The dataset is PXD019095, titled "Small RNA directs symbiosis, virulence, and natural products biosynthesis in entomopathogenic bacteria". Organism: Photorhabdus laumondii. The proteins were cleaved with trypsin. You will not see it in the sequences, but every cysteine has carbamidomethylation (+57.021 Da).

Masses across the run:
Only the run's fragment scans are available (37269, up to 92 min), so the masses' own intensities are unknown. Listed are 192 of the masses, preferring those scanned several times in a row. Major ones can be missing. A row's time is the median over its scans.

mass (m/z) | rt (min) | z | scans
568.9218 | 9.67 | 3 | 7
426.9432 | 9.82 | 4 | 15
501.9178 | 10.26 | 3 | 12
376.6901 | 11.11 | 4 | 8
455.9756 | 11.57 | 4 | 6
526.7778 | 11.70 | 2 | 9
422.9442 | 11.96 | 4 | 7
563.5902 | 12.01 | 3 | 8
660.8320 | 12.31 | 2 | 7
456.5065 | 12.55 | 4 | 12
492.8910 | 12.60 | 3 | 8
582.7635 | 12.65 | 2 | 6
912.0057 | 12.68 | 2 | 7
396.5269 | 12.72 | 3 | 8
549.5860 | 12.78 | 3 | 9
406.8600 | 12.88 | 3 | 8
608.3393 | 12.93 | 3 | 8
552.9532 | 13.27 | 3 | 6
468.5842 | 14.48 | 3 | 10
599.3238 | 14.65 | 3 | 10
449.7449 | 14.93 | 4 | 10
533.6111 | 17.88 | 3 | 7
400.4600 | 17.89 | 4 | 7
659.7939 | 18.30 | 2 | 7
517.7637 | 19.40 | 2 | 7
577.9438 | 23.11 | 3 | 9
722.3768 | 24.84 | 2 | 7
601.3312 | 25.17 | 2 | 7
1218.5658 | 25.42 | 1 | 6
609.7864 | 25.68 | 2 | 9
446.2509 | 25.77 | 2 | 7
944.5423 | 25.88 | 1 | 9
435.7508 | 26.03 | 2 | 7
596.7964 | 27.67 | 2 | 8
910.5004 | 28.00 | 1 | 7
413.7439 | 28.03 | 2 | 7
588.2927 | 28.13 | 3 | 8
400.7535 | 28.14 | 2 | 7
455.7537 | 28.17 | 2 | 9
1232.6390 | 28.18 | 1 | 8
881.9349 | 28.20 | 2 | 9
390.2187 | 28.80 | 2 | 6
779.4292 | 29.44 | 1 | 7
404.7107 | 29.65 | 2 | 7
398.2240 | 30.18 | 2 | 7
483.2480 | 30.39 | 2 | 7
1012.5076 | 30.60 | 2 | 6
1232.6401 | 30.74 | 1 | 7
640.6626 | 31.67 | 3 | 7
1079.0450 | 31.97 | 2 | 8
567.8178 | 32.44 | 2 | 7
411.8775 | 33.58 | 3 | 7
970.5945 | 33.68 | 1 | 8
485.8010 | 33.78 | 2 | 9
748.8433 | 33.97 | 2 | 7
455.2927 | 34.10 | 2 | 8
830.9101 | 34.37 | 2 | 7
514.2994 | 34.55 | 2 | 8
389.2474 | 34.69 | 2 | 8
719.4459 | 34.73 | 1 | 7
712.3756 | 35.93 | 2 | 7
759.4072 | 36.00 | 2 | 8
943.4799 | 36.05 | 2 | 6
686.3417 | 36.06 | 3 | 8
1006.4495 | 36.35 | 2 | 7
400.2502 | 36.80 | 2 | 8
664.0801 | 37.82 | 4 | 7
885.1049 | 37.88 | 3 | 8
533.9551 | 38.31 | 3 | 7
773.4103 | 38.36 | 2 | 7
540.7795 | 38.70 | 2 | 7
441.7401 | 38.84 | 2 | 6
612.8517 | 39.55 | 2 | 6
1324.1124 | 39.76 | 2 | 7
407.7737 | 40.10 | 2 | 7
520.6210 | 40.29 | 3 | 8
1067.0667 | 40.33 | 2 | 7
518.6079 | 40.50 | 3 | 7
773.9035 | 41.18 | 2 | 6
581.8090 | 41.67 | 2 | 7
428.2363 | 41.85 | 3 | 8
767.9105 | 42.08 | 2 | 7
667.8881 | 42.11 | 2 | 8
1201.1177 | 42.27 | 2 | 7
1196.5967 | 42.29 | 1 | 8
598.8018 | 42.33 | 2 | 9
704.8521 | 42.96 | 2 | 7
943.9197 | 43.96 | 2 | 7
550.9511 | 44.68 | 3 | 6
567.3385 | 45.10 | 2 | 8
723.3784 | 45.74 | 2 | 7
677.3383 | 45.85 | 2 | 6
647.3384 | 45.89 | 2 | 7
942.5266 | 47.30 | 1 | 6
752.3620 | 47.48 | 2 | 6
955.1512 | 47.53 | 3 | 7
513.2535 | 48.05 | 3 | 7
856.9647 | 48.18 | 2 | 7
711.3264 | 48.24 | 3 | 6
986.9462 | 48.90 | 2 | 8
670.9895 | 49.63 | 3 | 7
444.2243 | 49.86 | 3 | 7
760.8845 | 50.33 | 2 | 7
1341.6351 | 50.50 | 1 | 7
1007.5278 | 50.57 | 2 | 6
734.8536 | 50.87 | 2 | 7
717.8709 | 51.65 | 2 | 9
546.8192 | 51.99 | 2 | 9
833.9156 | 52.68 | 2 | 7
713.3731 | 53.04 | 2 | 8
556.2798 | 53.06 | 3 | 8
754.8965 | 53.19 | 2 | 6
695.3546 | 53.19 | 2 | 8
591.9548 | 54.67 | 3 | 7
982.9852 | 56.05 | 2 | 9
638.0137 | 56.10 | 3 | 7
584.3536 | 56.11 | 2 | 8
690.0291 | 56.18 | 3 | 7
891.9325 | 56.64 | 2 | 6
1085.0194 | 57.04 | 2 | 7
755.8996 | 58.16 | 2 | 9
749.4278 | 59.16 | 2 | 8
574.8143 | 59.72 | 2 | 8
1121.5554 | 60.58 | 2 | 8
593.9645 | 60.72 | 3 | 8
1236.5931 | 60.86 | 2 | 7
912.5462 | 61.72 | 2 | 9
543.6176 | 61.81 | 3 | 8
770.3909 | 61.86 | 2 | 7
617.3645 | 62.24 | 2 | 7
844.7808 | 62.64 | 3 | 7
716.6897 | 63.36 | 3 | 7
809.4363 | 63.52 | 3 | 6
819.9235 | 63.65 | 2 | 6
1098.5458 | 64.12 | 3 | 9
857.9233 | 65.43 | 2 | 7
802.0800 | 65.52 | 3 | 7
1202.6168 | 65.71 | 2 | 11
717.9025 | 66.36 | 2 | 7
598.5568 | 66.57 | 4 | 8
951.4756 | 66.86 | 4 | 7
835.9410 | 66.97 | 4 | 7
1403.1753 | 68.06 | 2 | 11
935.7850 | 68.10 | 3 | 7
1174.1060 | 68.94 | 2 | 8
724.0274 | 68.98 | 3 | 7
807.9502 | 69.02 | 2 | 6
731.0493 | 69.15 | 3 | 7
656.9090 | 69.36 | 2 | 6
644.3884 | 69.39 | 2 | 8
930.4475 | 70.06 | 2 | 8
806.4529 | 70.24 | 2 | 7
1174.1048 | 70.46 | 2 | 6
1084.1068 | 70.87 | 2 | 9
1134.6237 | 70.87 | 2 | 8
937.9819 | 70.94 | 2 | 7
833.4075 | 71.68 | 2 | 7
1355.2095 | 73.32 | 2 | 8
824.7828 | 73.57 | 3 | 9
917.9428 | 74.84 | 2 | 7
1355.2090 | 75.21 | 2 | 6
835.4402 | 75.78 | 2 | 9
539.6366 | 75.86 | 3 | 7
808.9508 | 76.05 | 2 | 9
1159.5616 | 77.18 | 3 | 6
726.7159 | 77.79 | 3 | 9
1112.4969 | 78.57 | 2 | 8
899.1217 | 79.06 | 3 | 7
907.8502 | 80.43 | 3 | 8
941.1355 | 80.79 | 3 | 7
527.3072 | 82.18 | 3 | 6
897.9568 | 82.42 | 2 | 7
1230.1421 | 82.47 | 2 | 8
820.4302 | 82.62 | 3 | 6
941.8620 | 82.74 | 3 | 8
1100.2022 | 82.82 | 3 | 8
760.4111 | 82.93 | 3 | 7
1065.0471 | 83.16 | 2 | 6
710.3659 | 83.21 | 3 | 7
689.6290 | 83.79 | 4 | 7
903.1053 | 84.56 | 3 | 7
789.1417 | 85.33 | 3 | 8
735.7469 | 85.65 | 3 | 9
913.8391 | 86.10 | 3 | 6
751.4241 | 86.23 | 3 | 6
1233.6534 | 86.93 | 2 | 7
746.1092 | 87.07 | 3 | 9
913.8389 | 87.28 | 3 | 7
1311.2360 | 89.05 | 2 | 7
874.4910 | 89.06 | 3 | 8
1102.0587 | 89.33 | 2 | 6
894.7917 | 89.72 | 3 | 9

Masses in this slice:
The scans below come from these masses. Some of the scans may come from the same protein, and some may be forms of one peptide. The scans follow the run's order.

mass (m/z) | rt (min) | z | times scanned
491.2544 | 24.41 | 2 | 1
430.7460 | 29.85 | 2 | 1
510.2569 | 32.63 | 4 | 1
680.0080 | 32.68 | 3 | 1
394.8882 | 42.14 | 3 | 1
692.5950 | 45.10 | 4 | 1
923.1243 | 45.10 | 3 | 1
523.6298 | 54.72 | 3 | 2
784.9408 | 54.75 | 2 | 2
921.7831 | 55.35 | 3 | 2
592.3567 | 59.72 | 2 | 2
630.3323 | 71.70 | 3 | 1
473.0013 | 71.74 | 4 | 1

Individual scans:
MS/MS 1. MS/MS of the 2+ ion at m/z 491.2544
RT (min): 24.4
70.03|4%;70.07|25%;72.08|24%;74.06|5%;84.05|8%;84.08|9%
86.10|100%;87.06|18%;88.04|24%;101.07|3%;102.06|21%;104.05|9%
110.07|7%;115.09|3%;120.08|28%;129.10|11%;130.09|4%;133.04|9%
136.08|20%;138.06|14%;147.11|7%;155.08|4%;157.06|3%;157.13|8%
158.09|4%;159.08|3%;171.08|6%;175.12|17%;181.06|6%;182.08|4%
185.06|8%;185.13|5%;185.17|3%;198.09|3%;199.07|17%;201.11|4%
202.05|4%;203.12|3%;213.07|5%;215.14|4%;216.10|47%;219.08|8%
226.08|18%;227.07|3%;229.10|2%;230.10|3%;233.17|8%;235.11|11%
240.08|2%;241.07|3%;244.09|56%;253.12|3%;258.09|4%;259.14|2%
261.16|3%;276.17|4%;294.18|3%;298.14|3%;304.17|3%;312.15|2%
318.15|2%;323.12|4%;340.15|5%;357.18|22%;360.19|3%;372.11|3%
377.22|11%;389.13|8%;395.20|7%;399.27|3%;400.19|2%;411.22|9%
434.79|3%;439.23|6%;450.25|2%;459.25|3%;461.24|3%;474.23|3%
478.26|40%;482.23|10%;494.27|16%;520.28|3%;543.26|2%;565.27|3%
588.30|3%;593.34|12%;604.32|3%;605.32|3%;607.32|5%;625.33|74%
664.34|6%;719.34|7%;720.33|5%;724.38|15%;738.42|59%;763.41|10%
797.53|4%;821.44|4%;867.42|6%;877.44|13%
Labelled peaks:
immonium T: 74.06
immonium E-H2O: 84.05
immonium L/I: 86.10
a(1): 87.06
immonium E: 102.06
immonium F: 120.08
y(1)-NH3: 158.09
y(1): 175.12
a(2): 216.10
b(2)-H2O: 226.08
b(2)-NH3: 227.07
LF-CO internal: 233.17
b(2): 244.09
y(2)-NH3: 259.14
LF internal: 261.16
y(2): 276.17
y(5)-H2O^2: 304.17
b(3)-NH3: 340.15
b(3): 357.18
y(3): 377.22
y(4)-NH3: 461.24
y(4): 478.26
y(5)-H2O: 607.32
y(5): 625.33
y(6): 738.42
Rank 1: NELFTTTR
How sure: 99%

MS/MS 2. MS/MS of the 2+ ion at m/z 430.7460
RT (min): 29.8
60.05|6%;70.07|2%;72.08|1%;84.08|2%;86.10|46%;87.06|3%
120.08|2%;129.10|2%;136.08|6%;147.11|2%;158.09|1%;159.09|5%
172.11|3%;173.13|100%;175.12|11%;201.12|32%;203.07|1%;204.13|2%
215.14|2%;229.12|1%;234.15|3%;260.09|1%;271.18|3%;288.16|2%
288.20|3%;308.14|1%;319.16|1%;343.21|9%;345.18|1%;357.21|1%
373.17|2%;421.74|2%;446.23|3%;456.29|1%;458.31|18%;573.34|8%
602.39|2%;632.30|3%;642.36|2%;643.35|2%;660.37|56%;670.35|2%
Labelled peaks:
a(1): 60.05
immonium L/I: 86.10
y(1)-NH3: 158.09
a(2): 173.13
y(1): 175.12
b(2): 201.12
SD internal: 203.07
SDG internal: 260.09
y(2)-NH3: 271.18
b(3): 288.16
y(2): 288.20
LSDG internal: 373.17
parent-H2O^2: 421.74
y(4): 458.31
y(5): 573.34
y(6)-H2O: 642.36
y(6)-NH3: 643.35
y(6): 660.37
Rank 1: SLSDGILR
How sure: 99%

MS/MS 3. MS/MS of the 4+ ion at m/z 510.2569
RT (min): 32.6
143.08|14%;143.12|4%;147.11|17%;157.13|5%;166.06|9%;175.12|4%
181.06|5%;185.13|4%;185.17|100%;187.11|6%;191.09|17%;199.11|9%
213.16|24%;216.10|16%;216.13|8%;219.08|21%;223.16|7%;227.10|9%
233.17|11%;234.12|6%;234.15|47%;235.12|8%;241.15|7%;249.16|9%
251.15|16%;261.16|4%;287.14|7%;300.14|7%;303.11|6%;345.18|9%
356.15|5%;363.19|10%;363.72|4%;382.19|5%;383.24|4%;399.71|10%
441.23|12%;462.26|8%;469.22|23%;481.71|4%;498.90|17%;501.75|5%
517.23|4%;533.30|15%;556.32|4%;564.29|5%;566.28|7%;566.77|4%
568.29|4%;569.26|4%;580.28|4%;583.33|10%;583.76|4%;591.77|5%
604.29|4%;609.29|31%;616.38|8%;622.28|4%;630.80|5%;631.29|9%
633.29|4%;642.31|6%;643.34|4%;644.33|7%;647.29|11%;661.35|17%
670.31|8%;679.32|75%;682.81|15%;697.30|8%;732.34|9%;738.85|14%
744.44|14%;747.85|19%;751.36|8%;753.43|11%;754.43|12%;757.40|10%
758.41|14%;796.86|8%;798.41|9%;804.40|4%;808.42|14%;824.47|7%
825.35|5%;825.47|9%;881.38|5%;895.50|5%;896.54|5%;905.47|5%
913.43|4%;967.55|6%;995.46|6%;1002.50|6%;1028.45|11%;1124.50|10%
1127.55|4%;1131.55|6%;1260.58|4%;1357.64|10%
Labelled peaks:
y(1): 147.11
a(2): 185.17
VS internal: 187.11
SM-CO internal: 191.09
PE-CO internal: 199.11
b(2): 213.16
y(2)-H2O: 216.13
SM internal: 219.08
IH-CO internal: 223.16
PE internal: 227.10
y(2): 234.15
HP internal: 235.12
IH internal: 251.15
y(3)-H2O: 345.18
PEE internal: 356.15
y(3): 363.19
MIH internal: 382.19
y(7)^2: 399.71
y(4): 462.26
SMIH internal: 469.22
y(13)^3: 498.90
y(9)^2: 501.75
y(5): 533.30
y(10)^2: 566.28
y(10)^2+i: 566.77
y(15)^3: 580.28
y(16)^3: 609.29
y(11)-NH3^2: 622.28
y(11)^2: 630.80
y(17)^3: 642.31
y(6)-H2O: 643.34
y(6)-NH3: 644.33
y(6): 661.35
y(12)-H2O^2: 670.31
y(12)^2: 679.32
PEEGFH internal: 697.30
y(13)-H2O^2: 738.85
y(13)^2: 747.85
y(7): 798.41
y(14)^2: 804.40
y(16)^2: 913.43
y(9): 1002.50
y(10): 1131.55
y(11): 1260.58
y(12): 1357.64
Rank 1: LVSMIHPEEGFHQAVESK
How sure: 99%
Apparently also in the isolation window: SQAICAAAGIAEHVK [z=3] - b(2) 216.10, b(3) 287.14, y(3) 383.24, b(6) 631.29, y(7) 753.43, y(8) 824.47, y(9) 895.50

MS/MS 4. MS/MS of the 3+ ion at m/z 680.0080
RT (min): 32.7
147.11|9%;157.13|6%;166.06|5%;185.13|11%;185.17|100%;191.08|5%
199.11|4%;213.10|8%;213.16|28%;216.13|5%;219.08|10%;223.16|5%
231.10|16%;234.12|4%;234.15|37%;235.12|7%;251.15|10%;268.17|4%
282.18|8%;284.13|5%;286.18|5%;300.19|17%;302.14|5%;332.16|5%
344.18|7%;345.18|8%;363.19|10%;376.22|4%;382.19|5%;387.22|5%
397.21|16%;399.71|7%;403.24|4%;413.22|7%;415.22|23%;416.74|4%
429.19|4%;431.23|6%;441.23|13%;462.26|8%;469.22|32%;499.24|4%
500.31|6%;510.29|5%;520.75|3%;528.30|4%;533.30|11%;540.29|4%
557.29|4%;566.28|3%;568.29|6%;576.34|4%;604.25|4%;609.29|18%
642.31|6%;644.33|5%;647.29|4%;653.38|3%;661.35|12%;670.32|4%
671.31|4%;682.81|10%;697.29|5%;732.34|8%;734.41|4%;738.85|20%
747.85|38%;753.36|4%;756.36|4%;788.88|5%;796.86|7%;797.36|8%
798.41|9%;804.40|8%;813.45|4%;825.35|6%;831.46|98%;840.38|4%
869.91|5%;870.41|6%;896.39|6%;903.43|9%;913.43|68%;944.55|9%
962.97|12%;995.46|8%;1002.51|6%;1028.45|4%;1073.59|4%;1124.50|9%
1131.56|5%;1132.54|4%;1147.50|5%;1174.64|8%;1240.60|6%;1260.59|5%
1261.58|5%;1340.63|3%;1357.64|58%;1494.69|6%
Same neutral mass as scan 3, in a different charge state and at about the same time. The peaks in common include scan 3's y(10)^2, y(11), y(12), y(13)^2, y(14)^2, y(16)^2, y(16)^3 and y(17)^3.
Labelled peaks:
y(1): 147.11
a(2): 185.17
SM-CO internal: 191.08
b(2): 213.16
y(2)-H2O: 216.13
SM internal: 219.08
IH-CO internal: 223.16
y(2): 234.15
HP internal: 235.12
IH internal: 251.15
b(3)-H2O: 282.18
b(3): 300.19
SMI internal: 332.16
y(3)-H2O: 345.18
y(3): 363.19
MIH internal: 382.19
y(7)^2: 399.71
a(4): 403.24
b(4)-H2O: 413.22
b(4): 431.23
y(4): 462.26
SMIH internal: 469.22
y(5): 533.30
y(10)^2: 566.28
y(16)^3: 609.29
y(17)^3: 642.31
y(6): 661.35
y(12)-H2O^2: 670.32
PEEGFH internal: 697.29
y(13)-H2O^2: 738.85
y(13)^2: 747.85
b(13)^2: 753.36
b(14)^2: 788.88
y(7): 798.41
y(14)^2: 804.40
y(15)^2: 869.91
y(15)^2+i: 870.41
y(16)^2: 913.43
y(17)^2: 962.97
y(9): 1002.51
b(11): 1240.60
y(11): 1260.59
y(11)+i: 1261.58
y(12): 1357.64
y(13): 1494.69
Rank 1: LVSMIHPEEGFHQAVESK
How sure: 99%

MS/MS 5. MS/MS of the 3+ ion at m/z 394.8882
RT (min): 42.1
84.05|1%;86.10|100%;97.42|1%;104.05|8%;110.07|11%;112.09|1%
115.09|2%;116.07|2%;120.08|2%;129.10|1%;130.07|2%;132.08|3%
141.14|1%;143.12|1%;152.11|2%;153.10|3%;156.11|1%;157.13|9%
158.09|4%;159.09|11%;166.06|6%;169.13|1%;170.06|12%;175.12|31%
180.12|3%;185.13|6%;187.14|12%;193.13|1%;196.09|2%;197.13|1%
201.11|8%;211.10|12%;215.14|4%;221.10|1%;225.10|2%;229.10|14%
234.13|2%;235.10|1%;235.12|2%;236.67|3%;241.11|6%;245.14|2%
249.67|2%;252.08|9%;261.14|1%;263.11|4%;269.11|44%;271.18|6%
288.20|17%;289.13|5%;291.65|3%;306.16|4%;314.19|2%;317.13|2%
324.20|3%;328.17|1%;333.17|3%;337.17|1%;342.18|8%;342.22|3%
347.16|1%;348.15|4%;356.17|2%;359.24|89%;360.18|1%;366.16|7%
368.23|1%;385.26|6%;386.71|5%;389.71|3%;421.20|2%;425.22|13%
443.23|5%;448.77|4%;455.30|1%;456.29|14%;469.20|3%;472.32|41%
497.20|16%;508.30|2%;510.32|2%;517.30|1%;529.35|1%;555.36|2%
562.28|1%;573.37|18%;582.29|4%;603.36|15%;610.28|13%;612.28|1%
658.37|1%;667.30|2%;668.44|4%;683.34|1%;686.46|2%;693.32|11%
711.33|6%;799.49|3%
Labelled peaks:
immonium L/I: 86.10
immonium M: 104.05
immonium H: 110.07
immonium R-NH3: 112.09
IA-CO internal: 157.13
y(1)-NH3: 158.09
y(1): 175.12
y(3)^2: 180.12
IA internal: 185.13
LT-CO internal: 187.14
LT-H2O internal: 197.13
PM-CO internal: 201.11
LT internal: 215.14
PM internal: 229.10
HP internal: 235.12
y(4)^2: 236.67
a(2): 241.11
ML internal: 245.14
b(2): 269.11
y(2)-NH3: 271.18
y(2): 288.20
PML internal: 342.18
y(3)-NH3: 342.22
b(6)-H2O^2: 347.16
b(3)-H2O: 348.15
b(6)^2: 356.17
y(3): 359.24
b(3): 366.16
PMLT internal: 443.23
y(8)-H2O^2: 448.77
y(4)-NH3: 455.30
a(4): 469.20
y(4): 472.32
b(4): 497.20
y(9)-H2O^2: 517.30
y(5)-H2O: 555.36
y(5): 573.37
a(5): 582.29
b(5): 610.28
y(6)-H2O: 668.44
a(6): 683.34
y(6): 686.46
b(6)-H2O: 693.32
b(6): 711.33
y(7)-H2O: 799.49
Rank 1: MHPMLTIAIR
How sure: 99%

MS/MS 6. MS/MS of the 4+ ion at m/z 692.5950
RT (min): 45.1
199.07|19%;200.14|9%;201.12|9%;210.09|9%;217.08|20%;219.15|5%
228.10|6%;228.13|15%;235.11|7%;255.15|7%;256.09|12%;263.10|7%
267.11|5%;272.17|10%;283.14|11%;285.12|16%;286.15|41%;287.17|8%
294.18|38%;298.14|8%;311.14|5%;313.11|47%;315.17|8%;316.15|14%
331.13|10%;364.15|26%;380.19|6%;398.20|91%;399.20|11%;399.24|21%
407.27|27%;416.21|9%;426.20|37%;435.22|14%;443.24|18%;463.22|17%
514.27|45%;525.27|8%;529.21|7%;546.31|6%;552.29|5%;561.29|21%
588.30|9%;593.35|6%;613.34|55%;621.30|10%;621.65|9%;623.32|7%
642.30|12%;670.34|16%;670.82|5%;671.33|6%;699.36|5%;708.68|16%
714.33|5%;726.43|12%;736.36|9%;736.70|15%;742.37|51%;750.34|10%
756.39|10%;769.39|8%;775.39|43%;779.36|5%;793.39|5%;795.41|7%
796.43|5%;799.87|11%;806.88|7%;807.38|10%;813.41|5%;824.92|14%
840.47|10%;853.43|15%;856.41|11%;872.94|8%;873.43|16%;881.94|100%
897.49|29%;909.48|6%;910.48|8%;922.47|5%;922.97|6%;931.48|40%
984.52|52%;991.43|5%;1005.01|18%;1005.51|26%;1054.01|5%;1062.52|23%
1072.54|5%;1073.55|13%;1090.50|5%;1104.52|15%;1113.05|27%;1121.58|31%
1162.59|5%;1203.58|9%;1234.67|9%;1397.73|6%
Labelled peaks:
b(2)-H2O: 199.07
NI-CO internal: 200.14
VT internal: 201.12
b(2): 217.08
NI internal: 228.13
DF-CO internal: 235.11
y(2)-NH3: 255.15
b(3)-H2O: 256.09
DF internal: 263.10
y(2): 272.17
VTD-H2O internal: 298.14
b(4)-H2O: 313.11
SGGI internal: 315.17
VTD internal: 316.15
b(4): 331.13
TDF internal: 364.15
b(5)-H2O: 426.20
y(4): 443.24
VTDF internal: 463.22
y(5): 514.27
b(6)-H2O: 525.27
y(11)-H2O^2: 552.29
y(11)^2: 561.29
y(17)^3: 588.30
y(6): 613.34
y(19)^3: 670.34
y(20)^3: 708.68
y(7): 726.43
y(21)^3: 742.37
y(14)^2: 756.39
y(22)^3: 775.39
y(15)^2: 824.92
y(8): 840.47
y(16)^2: 853.43
y(17)-H2O^2: 872.94
y(17)-NH3^2: 873.43
y(17)^2: 881.94
y(9): 897.49
y(18)-H2O^2: 922.47
y(18)-NH3^2: 922.97
y(18)^2: 931.48
y(10): 984.52
y(19)^2: 1005.01
y(19)^2+i: 1005.51
y(20)-NH3^2: 1054.01
y(21)^2: 1113.05
y(11): 1121.58
y(22)^2: 1162.59
y(12): 1234.67
y(13): 1397.73
Rank 1: ESGGIVTDFVGGHNYIHSGNIVAGNPR
How sure: 99%

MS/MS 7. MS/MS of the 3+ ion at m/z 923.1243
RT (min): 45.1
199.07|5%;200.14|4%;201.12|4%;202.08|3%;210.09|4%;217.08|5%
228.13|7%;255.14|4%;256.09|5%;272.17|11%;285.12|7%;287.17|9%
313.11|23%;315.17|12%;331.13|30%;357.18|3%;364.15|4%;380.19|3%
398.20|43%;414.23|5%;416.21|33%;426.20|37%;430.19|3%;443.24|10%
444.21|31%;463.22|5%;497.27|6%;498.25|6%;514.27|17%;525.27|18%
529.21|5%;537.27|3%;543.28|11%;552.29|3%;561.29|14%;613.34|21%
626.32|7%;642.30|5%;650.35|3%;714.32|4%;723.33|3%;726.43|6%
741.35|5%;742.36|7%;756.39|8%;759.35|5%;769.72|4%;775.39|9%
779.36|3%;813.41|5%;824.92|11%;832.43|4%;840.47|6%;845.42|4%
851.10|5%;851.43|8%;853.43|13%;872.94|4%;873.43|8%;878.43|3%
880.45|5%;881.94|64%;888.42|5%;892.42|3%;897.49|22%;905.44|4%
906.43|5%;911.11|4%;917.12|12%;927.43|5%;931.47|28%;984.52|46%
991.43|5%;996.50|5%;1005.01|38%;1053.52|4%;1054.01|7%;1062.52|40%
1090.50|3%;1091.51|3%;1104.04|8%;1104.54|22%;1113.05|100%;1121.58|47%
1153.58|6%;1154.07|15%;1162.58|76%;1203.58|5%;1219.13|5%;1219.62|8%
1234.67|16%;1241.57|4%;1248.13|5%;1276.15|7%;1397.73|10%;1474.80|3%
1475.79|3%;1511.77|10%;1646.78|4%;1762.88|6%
The same neutral mass as scan 6, at another charge and at about the same time. Shared peaks include that scan's y(14)^2, y(15)^2, y(16)^2, y(17)^2, y(18)^2, y(19)^2, y(21)^2 and y(22)^2.
Labelled peaks:
b(2)-H2O: 199.07
NI-CO internal: 200.14
VT internal: 201.12
SGG internal: 202.08
b(2): 217.08
NI internal: 228.13
y(2)-NH3: 255.14
b(3)-H2O: 256.09
y(2): 272.17
b(4)-H2O: 313.11
SGGI internal: 315.17
b(4): 331.13
TDF internal: 364.15
a(5): 416.21
b(5)-H2O: 426.20
y(4): 443.24
b(5): 444.21
VTDF internal: 463.22
y(5): 514.27
b(6)-H2O: 525.27
b(6): 543.28
y(11)-H2O^2: 552.29
y(11)^2: 561.29
y(6): 613.34
b(7)-H2O: 626.32
y(7): 726.43
b(8)-H2O: 741.35
y(14)^2: 756.39
b(8): 759.35
y(15)^2: 824.92
y(8): 840.47
y(25)^3: 851.10
y(25)^3+i: 851.43
y(16)^2: 853.43
y(17)-H2O^2: 872.94
y(17)-NH3^2: 873.43
a(9): 878.43
y(17)^2: 881.94
b(17)^2: 892.42
y(9): 897.49
b(9): 906.43
parent-H2O^3: 917.12
b(18)-NH3^2: 927.43
y(18)^2: 931.47
y(10): 984.52
y(19)-NH3^2: 996.50
y(19)^2: 1005.01
y(20)-H2O^2: 1053.52
y(20)-NH3^2: 1054.01
y(21)-H2O^2: 1104.04
y(21)-H2O^2+i: 1104.54
y(21)^2: 1113.05
y(11): 1121.58
y(22)-H2O^2: 1153.58
b(23)-H2O^2: 1154.07
y(22)^2: 1162.58
y(23)^2: 1219.13
y(23)^2+i: 1219.62
y(12): 1234.67
y(25)^2: 1276.15
y(13): 1397.73
y(14): 1511.77
b(16): 1646.78
y(17): 1762.88
Rank 1: ESGGIVTDFVGGHNYIHSGNIVAGNPR
How sure: 99%

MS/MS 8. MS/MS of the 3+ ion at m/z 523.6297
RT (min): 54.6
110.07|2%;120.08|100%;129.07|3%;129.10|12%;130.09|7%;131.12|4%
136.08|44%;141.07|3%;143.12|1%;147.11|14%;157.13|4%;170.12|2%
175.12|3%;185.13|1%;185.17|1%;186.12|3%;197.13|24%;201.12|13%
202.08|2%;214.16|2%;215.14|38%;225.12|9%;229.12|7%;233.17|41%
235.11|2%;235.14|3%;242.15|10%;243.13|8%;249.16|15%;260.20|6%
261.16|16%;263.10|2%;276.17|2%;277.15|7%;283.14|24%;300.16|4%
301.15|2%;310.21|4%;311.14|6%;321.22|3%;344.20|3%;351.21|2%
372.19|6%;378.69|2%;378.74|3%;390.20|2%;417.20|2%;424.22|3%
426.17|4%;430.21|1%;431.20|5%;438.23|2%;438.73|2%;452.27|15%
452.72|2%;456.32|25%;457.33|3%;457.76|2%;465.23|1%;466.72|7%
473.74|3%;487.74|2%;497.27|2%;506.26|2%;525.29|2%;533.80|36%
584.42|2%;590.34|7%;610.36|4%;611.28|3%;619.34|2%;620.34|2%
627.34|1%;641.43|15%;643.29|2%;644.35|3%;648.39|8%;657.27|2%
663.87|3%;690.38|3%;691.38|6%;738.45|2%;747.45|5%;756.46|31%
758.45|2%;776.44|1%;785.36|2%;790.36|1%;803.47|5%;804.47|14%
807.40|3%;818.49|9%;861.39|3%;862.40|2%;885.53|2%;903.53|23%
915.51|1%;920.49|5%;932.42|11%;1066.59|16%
Labelled peaks:
immonium F: 120.08
y(1)-H2O: 129.10
y(1)-NH3: 130.09
immonium Y: 136.08
y(1): 147.11
GK internal: 186.12
PV internal: 197.13
a(2): 215.14
b(2)-H2O: 225.12
LF-CO internal: 233.17
FD-CO internal: 235.11
b(2): 243.13
IY-CO internal: 249.16
y(2): 260.20
LF internal: 261.16
FD internal: 263.10
IY internal: 277.15
YF-CO internal: 283.14
DGK internal: 301.15
PVI internal: 310.21
YF internal: 311.14
y(6)^2: 321.22
b(3)-H2O: 372.19
y(7)^2: 378.74
b(3): 390.20
FIY internal: 424.22
YFD internal: 426.17
y(8)^2: 452.27
y(4): 456.32
y(9)-NH3^2: 525.29
y(9)^2: 533.80
y(5): 584.42
y(10)^2: 590.34
y(6): 641.43
y(11)^2: 663.87
y(7)-H2O: 738.45
y(7): 756.46
y(8)-H2O: 885.53
y(8): 903.53
y(9): 1066.59
Rank 1: ELFIYFDGKPVIK
How sure: 99%

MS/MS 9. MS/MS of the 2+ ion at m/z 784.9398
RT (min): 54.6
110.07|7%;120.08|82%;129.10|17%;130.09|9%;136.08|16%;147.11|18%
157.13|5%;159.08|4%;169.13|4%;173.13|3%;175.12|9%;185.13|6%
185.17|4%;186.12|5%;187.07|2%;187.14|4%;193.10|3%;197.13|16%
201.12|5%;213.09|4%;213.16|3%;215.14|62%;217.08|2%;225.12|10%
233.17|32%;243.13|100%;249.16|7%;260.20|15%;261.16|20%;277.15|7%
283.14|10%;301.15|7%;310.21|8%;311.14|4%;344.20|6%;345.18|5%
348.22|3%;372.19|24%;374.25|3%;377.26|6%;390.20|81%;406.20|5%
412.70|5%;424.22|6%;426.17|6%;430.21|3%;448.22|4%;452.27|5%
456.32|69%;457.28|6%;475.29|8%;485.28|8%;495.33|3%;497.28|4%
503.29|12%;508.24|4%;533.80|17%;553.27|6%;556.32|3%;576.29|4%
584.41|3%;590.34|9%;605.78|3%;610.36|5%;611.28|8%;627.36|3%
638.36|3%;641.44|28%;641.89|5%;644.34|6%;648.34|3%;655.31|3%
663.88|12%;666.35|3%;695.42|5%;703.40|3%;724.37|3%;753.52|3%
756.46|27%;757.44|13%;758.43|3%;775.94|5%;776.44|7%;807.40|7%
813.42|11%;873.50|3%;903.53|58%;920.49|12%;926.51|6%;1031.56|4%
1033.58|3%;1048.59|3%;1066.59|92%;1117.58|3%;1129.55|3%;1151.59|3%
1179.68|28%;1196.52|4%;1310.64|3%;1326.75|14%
The same neutral mass as scan 8, in a different charge state and at about the same time. The peaks in common include scan 8's y(6), y(7), y(8), y(8)^2, y(9), y(9)^2, y(10)^2 and y(11)^2.
Labelled peaks:
immonium F: 120.08
y(1)-H2O: 129.10
y(1)-NH3: 130.09
immonium Y: 136.08
y(1): 147.11
PV-CO internal: 169.13
VI-CO internal: 185.17
GK internal: 186.12
PV internal: 197.13
VI internal: 213.16
a(2): 215.14
b(2)-H2O: 225.12
LF-CO internal: 233.17
b(2): 243.13
IY-CO internal: 249.16
y(2): 260.20
LF internal: 261.16
IY internal: 277.15
YF-CO internal: 283.14
DGK internal: 301.15
PVI internal: 310.21
YF internal: 311.14
b(3)-H2O: 372.19
LFI internal: 374.25
b(3): 390.20
FIY internal: 424.22
YFD internal: 426.17
FDGK internal: 448.22
y(8)^2: 452.27
y(4): 456.32
a(4): 475.29
b(4)-H2O: 485.28
b(4): 503.29
y(9)^2: 533.80
y(5): 584.41
y(10)^2: 590.34
a(5): 638.36
y(6): 641.44
b(5)-H2O: 648.34
y(11)^2: 663.88
b(5): 666.35
y(7): 756.46
parent-H2O^2: 775.94
parent-H2O^2+i: 776.44
b(6): 813.42
y(8): 903.53
y(9)-H2O: 1048.59
y(9): 1066.59
y(10): 1179.68
y(11): 1326.75
Rank 1: ELFIYFDGKPVIK
How sure: 99%

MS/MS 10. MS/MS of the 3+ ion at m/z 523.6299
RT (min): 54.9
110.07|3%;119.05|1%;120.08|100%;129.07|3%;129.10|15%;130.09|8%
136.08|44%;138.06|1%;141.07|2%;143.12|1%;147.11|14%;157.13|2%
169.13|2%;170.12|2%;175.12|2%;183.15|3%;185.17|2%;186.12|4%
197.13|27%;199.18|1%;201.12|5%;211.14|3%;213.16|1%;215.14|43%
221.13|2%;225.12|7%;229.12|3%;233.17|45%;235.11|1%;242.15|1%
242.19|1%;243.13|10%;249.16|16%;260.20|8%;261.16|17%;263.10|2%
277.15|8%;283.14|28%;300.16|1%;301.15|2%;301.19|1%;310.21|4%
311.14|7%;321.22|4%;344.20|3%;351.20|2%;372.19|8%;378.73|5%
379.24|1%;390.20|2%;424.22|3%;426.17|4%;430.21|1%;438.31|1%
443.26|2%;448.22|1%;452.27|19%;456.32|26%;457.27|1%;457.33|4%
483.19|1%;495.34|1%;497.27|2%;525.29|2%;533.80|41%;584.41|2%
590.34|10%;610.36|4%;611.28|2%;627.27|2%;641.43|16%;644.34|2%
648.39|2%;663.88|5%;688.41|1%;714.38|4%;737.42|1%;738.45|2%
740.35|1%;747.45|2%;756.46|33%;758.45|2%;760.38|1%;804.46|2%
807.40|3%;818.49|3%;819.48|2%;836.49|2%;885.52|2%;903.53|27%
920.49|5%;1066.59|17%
Same precursor as scan 8 and at about the same time. The peaks in common include scan 8's y(7), y(7)^2, y(8), y(8)^2, y(9), y(9)^2, y(10)^2 and y(11)^2.
Labelled peaks:
immonium F: 120.08
y(1)-H2O: 129.10
y(1)-NH3: 130.09
immonium Y: 136.08
y(1): 147.11
PV-CO internal: 169.13
VI-CO internal: 185.17
GK internal: 186.12
PV internal: 197.13
VI internal: 213.16
a(2): 215.14
b(2)-H2O: 225.12
LF-CO internal: 233.17
FD-CO internal: 235.11
y(2)-H2O: 242.19
b(2): 243.13
IY-CO internal: 249.16
y(2): 260.20
LF internal: 261.16
FD internal: 263.10
IY internal: 277.15
YF-CO internal: 283.14
DGK internal: 301.15
PVI internal: 310.21
YF internal: 311.14
y(6)^2: 321.22
b(3)-H2O: 372.19
y(7)^2: 378.73
b(3): 390.20
FIY internal: 424.22
YFD internal: 426.17
y(4)-H2O: 438.31
y(8)-H2O^2: 443.26
FDGK internal: 448.22
y(8)^2: 452.27
y(4): 456.32
YFDG internal: 483.19
y(9)-NH3^2: 525.29
y(9)^2: 533.80
y(5): 584.41
y(10)^2: 590.34
y(6): 641.43
y(11)^2: 663.88
y(7)-H2O: 738.45
y(7): 756.46
y(8)-H2O: 885.52
y(8): 903.53
y(9): 1066.59
Rank 1: ELFIYFDGKPVIK
How sure: 99%

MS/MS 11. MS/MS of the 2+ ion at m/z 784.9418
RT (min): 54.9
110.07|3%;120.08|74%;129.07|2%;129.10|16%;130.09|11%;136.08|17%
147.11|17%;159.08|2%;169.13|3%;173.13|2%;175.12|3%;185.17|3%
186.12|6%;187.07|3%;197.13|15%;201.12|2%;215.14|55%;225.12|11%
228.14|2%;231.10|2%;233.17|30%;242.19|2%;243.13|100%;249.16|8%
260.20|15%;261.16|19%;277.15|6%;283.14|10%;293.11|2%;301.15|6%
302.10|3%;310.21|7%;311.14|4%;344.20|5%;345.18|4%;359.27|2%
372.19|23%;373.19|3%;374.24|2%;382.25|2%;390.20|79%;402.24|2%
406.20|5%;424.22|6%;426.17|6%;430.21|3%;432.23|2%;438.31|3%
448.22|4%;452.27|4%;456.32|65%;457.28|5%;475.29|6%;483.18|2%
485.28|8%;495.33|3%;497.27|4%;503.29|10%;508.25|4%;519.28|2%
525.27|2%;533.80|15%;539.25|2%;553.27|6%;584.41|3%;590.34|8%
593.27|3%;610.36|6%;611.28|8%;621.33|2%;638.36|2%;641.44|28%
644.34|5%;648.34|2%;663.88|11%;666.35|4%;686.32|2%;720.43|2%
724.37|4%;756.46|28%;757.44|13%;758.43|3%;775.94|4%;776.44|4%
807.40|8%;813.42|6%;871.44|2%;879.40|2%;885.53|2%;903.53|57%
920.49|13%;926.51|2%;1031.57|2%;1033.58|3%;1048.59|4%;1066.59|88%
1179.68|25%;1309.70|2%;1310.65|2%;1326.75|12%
Same neutral mass as scan 10, in a different charge state and at about the same time. Shared peaks include that scan's y(6), y(7), y(8), y(8)^2, y(9), y(9)^2, y(10)^2 and y(11)^2.
Labelled peaks:
immonium F: 120.08
y(1)-H2O: 129.10
y(1)-NH3: 130.09
immonium Y: 136.08
y(1): 147.11
PV-CO internal: 169.13
GK internal: 186.12
PV internal: 197.13
a(2): 215.14
b(2)-H2O: 225.12
LF-CO internal: 233.17
y(2)-H2O: 242.19
b(2): 243.13
IY-CO internal: 249.16
y(2): 260.20
LF internal: 261.16
IY internal: 277.15
YF-CO internal: 283.14
DGK internal: 301.15
PVI internal: 310.21
YF internal: 311.14
y(3): 359.27
b(3)-H2O: 372.19
b(3)-H2O+i: 373.19
LFI internal: 374.24
GKPV internal: 382.25
b(3): 390.20
FIY internal: 424.22
YFD internal: 426.17
y(4)-H2O: 438.31
FDGK internal: 448.22
y(8)^2: 452.27
y(4): 456.32
a(4): 475.29
YFDG internal: 483.18
b(4)-H2O: 485.28
b(4): 503.29
y(9)^2: 533.80
IYFD internal: 539.25
y(5): 584.41
y(10)^2: 590.34
a(5): 638.36
y(6): 641.44
b(5)-H2O: 648.34
y(11)^2: 663.88
b(5): 666.35
y(7): 756.46
parent-H2O^2: 775.94
parent-H2O^2+i: 776.44
b(6): 813.42
y(8): 903.53
y(9)-H2O: 1048.59
y(9): 1066.59
y(10): 1179.68
b(11): 1309.70
y(11): 1326.75
Rank 1: ELFIYFDGKPVIK
How sure: 99%

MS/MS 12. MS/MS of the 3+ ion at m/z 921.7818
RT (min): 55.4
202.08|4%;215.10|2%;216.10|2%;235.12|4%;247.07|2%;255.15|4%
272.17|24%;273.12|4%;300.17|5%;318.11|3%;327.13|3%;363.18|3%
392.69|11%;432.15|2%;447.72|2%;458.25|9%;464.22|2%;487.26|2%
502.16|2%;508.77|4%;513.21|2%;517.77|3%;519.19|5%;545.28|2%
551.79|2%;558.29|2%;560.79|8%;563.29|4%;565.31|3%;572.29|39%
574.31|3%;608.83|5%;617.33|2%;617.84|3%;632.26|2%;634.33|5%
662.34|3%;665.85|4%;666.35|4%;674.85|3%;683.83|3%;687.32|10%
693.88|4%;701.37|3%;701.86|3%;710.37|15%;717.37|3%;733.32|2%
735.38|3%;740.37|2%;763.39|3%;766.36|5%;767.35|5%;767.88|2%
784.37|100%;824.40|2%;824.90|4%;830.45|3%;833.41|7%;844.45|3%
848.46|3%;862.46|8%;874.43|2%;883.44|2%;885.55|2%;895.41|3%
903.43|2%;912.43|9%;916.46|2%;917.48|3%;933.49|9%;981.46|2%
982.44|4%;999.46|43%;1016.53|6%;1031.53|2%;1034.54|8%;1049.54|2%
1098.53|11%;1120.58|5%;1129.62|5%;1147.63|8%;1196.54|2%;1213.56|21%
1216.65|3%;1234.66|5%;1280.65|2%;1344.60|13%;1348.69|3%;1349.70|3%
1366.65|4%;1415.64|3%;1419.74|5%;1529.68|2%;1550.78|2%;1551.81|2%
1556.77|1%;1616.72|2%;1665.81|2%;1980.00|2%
Labelled peaks: nothing assigned
Rank 1: not identified
Several fragments fit a peptide of similar m/z: WLPHQTVATLSNAMDVSQPNNWPR [z=3] - y(2) 272.17, b(2) 300.17, y(3) 458.25, y(4) 572.29, b(5) 662.34, b(6) 763.39, b(7) 862.46, b(8) 933.49, b(9) 1034.54, b(10) 1147.63, b(11) 1234.66, b(12) 1348.69, b(13) 1419.74, b(14) 1550.78, b(15) 1665.81

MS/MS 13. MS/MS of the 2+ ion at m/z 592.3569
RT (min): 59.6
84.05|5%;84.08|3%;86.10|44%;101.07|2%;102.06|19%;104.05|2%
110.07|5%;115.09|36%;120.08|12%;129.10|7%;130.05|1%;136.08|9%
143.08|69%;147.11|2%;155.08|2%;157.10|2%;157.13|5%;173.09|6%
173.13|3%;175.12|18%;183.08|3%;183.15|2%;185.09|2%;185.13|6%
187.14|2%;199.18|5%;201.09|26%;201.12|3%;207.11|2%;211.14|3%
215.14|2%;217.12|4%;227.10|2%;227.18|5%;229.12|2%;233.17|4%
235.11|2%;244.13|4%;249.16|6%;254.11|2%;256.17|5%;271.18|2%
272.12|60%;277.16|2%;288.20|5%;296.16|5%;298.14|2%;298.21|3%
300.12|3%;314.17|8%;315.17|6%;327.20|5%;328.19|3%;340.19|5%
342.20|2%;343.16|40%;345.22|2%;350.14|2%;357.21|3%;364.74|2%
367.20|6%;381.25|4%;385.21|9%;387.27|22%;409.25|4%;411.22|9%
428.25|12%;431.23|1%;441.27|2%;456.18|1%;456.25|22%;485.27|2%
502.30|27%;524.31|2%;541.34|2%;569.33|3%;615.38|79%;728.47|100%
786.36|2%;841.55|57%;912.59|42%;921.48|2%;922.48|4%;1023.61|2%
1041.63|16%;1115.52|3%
Labelled peaks:
immonium E-H2O: 84.05
immonium L/I: 86.10
immonium E: 102.06
a(2): 115.09
b(2): 143.08
AL-CO internal: 157.13
AE-CO internal: 173.09
y(1): 175.12
AE-H2O internal: 183.08
AL internal: 185.13
LI-CO internal: 199.18
AE internal: 201.09
ID-CO internal: 201.12
LI internal: 227.18
ID internal: 229.12
a(3): 244.13
b(3)-H2O: 254.11
y(2)-NH3: 271.18
b(3): 272.12
y(2): 288.20
EAL-H2O internal: 296.16
ALI internal: 298.21
EAL internal: 314.17
a(4): 315.17
IDV internal: 328.19
IID internal: 342.20
b(4): 343.16
y(6)^2: 364.74
AEAL internal: 385.21
y(3): 387.27
a(5): 428.25
IIDV internal: 441.27
b(5): 456.25
y(4)-NH3: 485.27
y(4): 502.30
a(6): 541.34
b(6): 569.33
y(5): 615.38
y(6): 728.47
y(7): 841.55
y(8): 912.59
y(9)-H2O: 1023.61
y(9): 1041.63
Rank 1: AAEALIIDVIR
How sure: 99%

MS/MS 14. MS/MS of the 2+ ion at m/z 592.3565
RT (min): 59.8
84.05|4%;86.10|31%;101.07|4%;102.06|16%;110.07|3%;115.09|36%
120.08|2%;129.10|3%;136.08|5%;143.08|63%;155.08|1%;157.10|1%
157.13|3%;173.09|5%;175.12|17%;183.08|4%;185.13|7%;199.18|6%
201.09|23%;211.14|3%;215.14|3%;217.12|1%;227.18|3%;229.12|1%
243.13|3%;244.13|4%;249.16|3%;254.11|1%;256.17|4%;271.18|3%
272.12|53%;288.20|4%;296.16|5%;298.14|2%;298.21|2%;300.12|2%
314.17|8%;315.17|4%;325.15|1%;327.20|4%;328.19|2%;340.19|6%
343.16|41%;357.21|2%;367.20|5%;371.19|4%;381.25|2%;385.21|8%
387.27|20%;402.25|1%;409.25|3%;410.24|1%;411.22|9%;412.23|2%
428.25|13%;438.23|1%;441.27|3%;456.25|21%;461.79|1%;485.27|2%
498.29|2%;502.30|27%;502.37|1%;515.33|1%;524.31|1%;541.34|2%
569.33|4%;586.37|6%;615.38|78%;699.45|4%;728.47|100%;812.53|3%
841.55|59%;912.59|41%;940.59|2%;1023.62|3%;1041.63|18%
The same precursor as scan 13 and at about the same time. The peaks in common include scan 13's y(2), y(3), y(4), y(5), y(6), y(7), y(8) and y(9).
Labelled peaks:
immonium E-H2O: 84.05
immonium L/I: 86.10
immonium E: 102.06
a(2): 115.09
b(2): 143.08
AL-CO internal: 157.13
AE-CO internal: 173.09
y(1): 175.12
AE-H2O internal: 183.08
AL internal: 185.13
LI-CO internal: 199.18
AE internal: 201.09
LI internal: 227.18
ID internal: 229.12
a(3): 244.13
b(3)-H2O: 254.11
y(2)-NH3: 271.18
b(3): 272.12
y(2): 288.20
EAL-H2O internal: 296.16
ALI internal: 298.21
EAL internal: 314.17
a(4): 315.17
b(4)-H2O: 325.15
IDV internal: 328.19
b(4): 343.16
AEAL internal: 385.21
y(3): 387.27
a(5): 428.25
b(5)-H2O: 438.23
IIDV internal: 441.27
b(5): 456.25
y(4)-NH3: 485.27
y(4): 502.30
a(6): 541.34
b(6): 569.33
y(5): 615.38
y(6): 728.47
y(7): 841.55
y(8): 912.59
y(9)-H2O: 1023.62
y(9): 1041.63
Rank 1: AAEALIIDVIR
How sure: 99%

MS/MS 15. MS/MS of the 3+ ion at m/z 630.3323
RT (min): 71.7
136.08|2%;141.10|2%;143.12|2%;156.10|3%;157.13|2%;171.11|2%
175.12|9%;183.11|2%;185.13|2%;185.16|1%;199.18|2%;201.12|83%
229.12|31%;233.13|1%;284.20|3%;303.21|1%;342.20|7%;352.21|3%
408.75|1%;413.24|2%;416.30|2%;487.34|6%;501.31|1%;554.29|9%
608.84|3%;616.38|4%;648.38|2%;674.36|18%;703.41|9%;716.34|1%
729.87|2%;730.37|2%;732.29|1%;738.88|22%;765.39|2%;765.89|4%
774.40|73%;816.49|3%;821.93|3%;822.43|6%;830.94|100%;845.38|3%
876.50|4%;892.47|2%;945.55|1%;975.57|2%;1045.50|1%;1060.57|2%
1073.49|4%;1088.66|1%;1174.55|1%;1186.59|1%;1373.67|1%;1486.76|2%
Labelled peaks:
LA-CO internal: 157.13
y(1): 175.12
LA internal: 185.13
a(2): 201.12
b(2): 229.12
y(2): 303.21
b(3): 342.20
y(6)^2: 352.21
y(7)^2: 408.75
b(4): 413.24
y(3): 416.30
y(4): 487.34
y(14)^3: 554.29
y(10)^2: 608.84
y(5): 616.38
y(11)^2: 674.36
y(6): 703.41
y(12)-H2O^2: 729.87
y(12)-NH3^2: 730.37
y(12)^2: 738.88
y(13)-H2O^2: 765.39
y(13)-NH3^2: 765.89
y(13)^2: 774.40
y(7): 816.49
y(14)-H2O^2: 821.93
y(14)-NH3^2: 822.43
y(14)^2: 830.94
a(9): 1045.50
y(9): 1060.57
b(9): 1073.49
b(10): 1186.59
Rank 1: DILAEMRDELSEALKR
How sure: 99%

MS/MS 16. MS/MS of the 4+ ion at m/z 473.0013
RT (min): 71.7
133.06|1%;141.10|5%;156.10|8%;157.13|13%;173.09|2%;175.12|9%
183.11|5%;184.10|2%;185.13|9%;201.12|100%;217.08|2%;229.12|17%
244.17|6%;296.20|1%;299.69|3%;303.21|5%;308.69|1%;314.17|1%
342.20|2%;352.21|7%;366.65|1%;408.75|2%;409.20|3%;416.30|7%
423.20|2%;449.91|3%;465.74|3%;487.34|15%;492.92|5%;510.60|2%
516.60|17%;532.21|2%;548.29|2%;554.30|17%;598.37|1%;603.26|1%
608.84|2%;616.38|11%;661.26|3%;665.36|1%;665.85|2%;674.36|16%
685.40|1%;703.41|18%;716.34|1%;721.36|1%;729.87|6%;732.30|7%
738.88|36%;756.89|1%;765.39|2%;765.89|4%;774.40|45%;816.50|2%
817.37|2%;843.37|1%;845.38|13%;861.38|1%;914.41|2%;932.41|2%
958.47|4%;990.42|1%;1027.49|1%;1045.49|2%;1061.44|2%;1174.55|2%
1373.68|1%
Same neutral mass as scan 15, at another charge and at about the same time. The peaks in common include that scan's y(6)^2, y(7), y(7)^2, y(10)^2, y(11)^2, y(12)^2, y(13)^2 and y(14)^3.
Labelled peaks:
LA-CO internal: 157.13
y(1): 175.12
LA internal: 185.13
a(2): 201.12
SE internal: 217.08
b(2): 229.12
y(4)^2: 244.17
y(5)-H2O^2: 299.69
y(2): 303.21
y(5)^2: 308.69
LAE internal: 314.17
b(3): 342.20
y(6)^2: 352.21
y(7)^2: 408.75
y(3): 416.30
y(11)^3: 449.91
y(4): 487.34
y(12)^3: 492.92
y(13)^3: 516.60
EMRD internal: 532.21
y(14)^3: 554.30
y(5)-H2O: 598.37
y(10)^2: 608.84
y(5): 616.38
y(11)-H2O^2: 665.36
y(11)-NH3^2: 665.85
y(11)^2: 674.36
y(6)-H2O: 685.40
y(6): 703.41
y(12)-H2O^2: 729.87
y(12)^2: 738.88
y(13)-H2O^2: 765.39
y(13)-NH3^2: 765.89
y(13)^2: 774.40
y(7): 816.50
Rank 1: DILAEMRDELSEALKR
How sure: 99%

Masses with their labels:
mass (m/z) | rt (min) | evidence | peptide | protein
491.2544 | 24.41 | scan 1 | NELFTTTR | suhB
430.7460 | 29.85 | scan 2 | SLSDGILR | Lipoprotein (A0A6L9JPQ8)
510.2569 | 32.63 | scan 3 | LVSMIHPEEGFHQAVESK | Lipoprotein (A0A6L9JPQ8)
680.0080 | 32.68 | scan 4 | LVSMIHPEEGFHQAVESK | Lipoprotein (A0A6L9JPQ8)
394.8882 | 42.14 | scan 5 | MHPMLTIAIR | suhB
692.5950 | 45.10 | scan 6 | ESGGIVTDFVGGHNYIHSGNIVAGNPR | suhB
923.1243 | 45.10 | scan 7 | ESGGIVTDFVGGHNYIHSGNIVAGNPR | suhB
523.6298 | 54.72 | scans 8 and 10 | ELFIYFDGKPVIK | Lipoprotein (A0A6L9JPQ8)
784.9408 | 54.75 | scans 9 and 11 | ELFIYFDGKPVIK | Lipoprotein (A0A6L9JPQ8)
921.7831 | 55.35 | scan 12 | unknown | -
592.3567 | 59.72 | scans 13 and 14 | AAEALIIDVIR | suhB
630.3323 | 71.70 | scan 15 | DILAEMRDELSEALKR | suhB
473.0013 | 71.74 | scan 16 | DILAEMRDELSEALKR | suhB

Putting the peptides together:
- Scans 1, 5, 6, 7, 13, 14, 15 and 16: 5 peptides of Inositol-1-monophosphatase (suhB, A0A6L9JSM5). These scans cover residues 1-10, 46-56, 122-129, 222-248 and 252-267 of its 267 residues.
- Scans 2, 3, 4, 8, 9, 10 and 11: 3 peptides of Lipoprotein (GPY51_14605, A0A6L9JPQ8). These scans cover residues 87-99 and 102-127 of its 130 residues.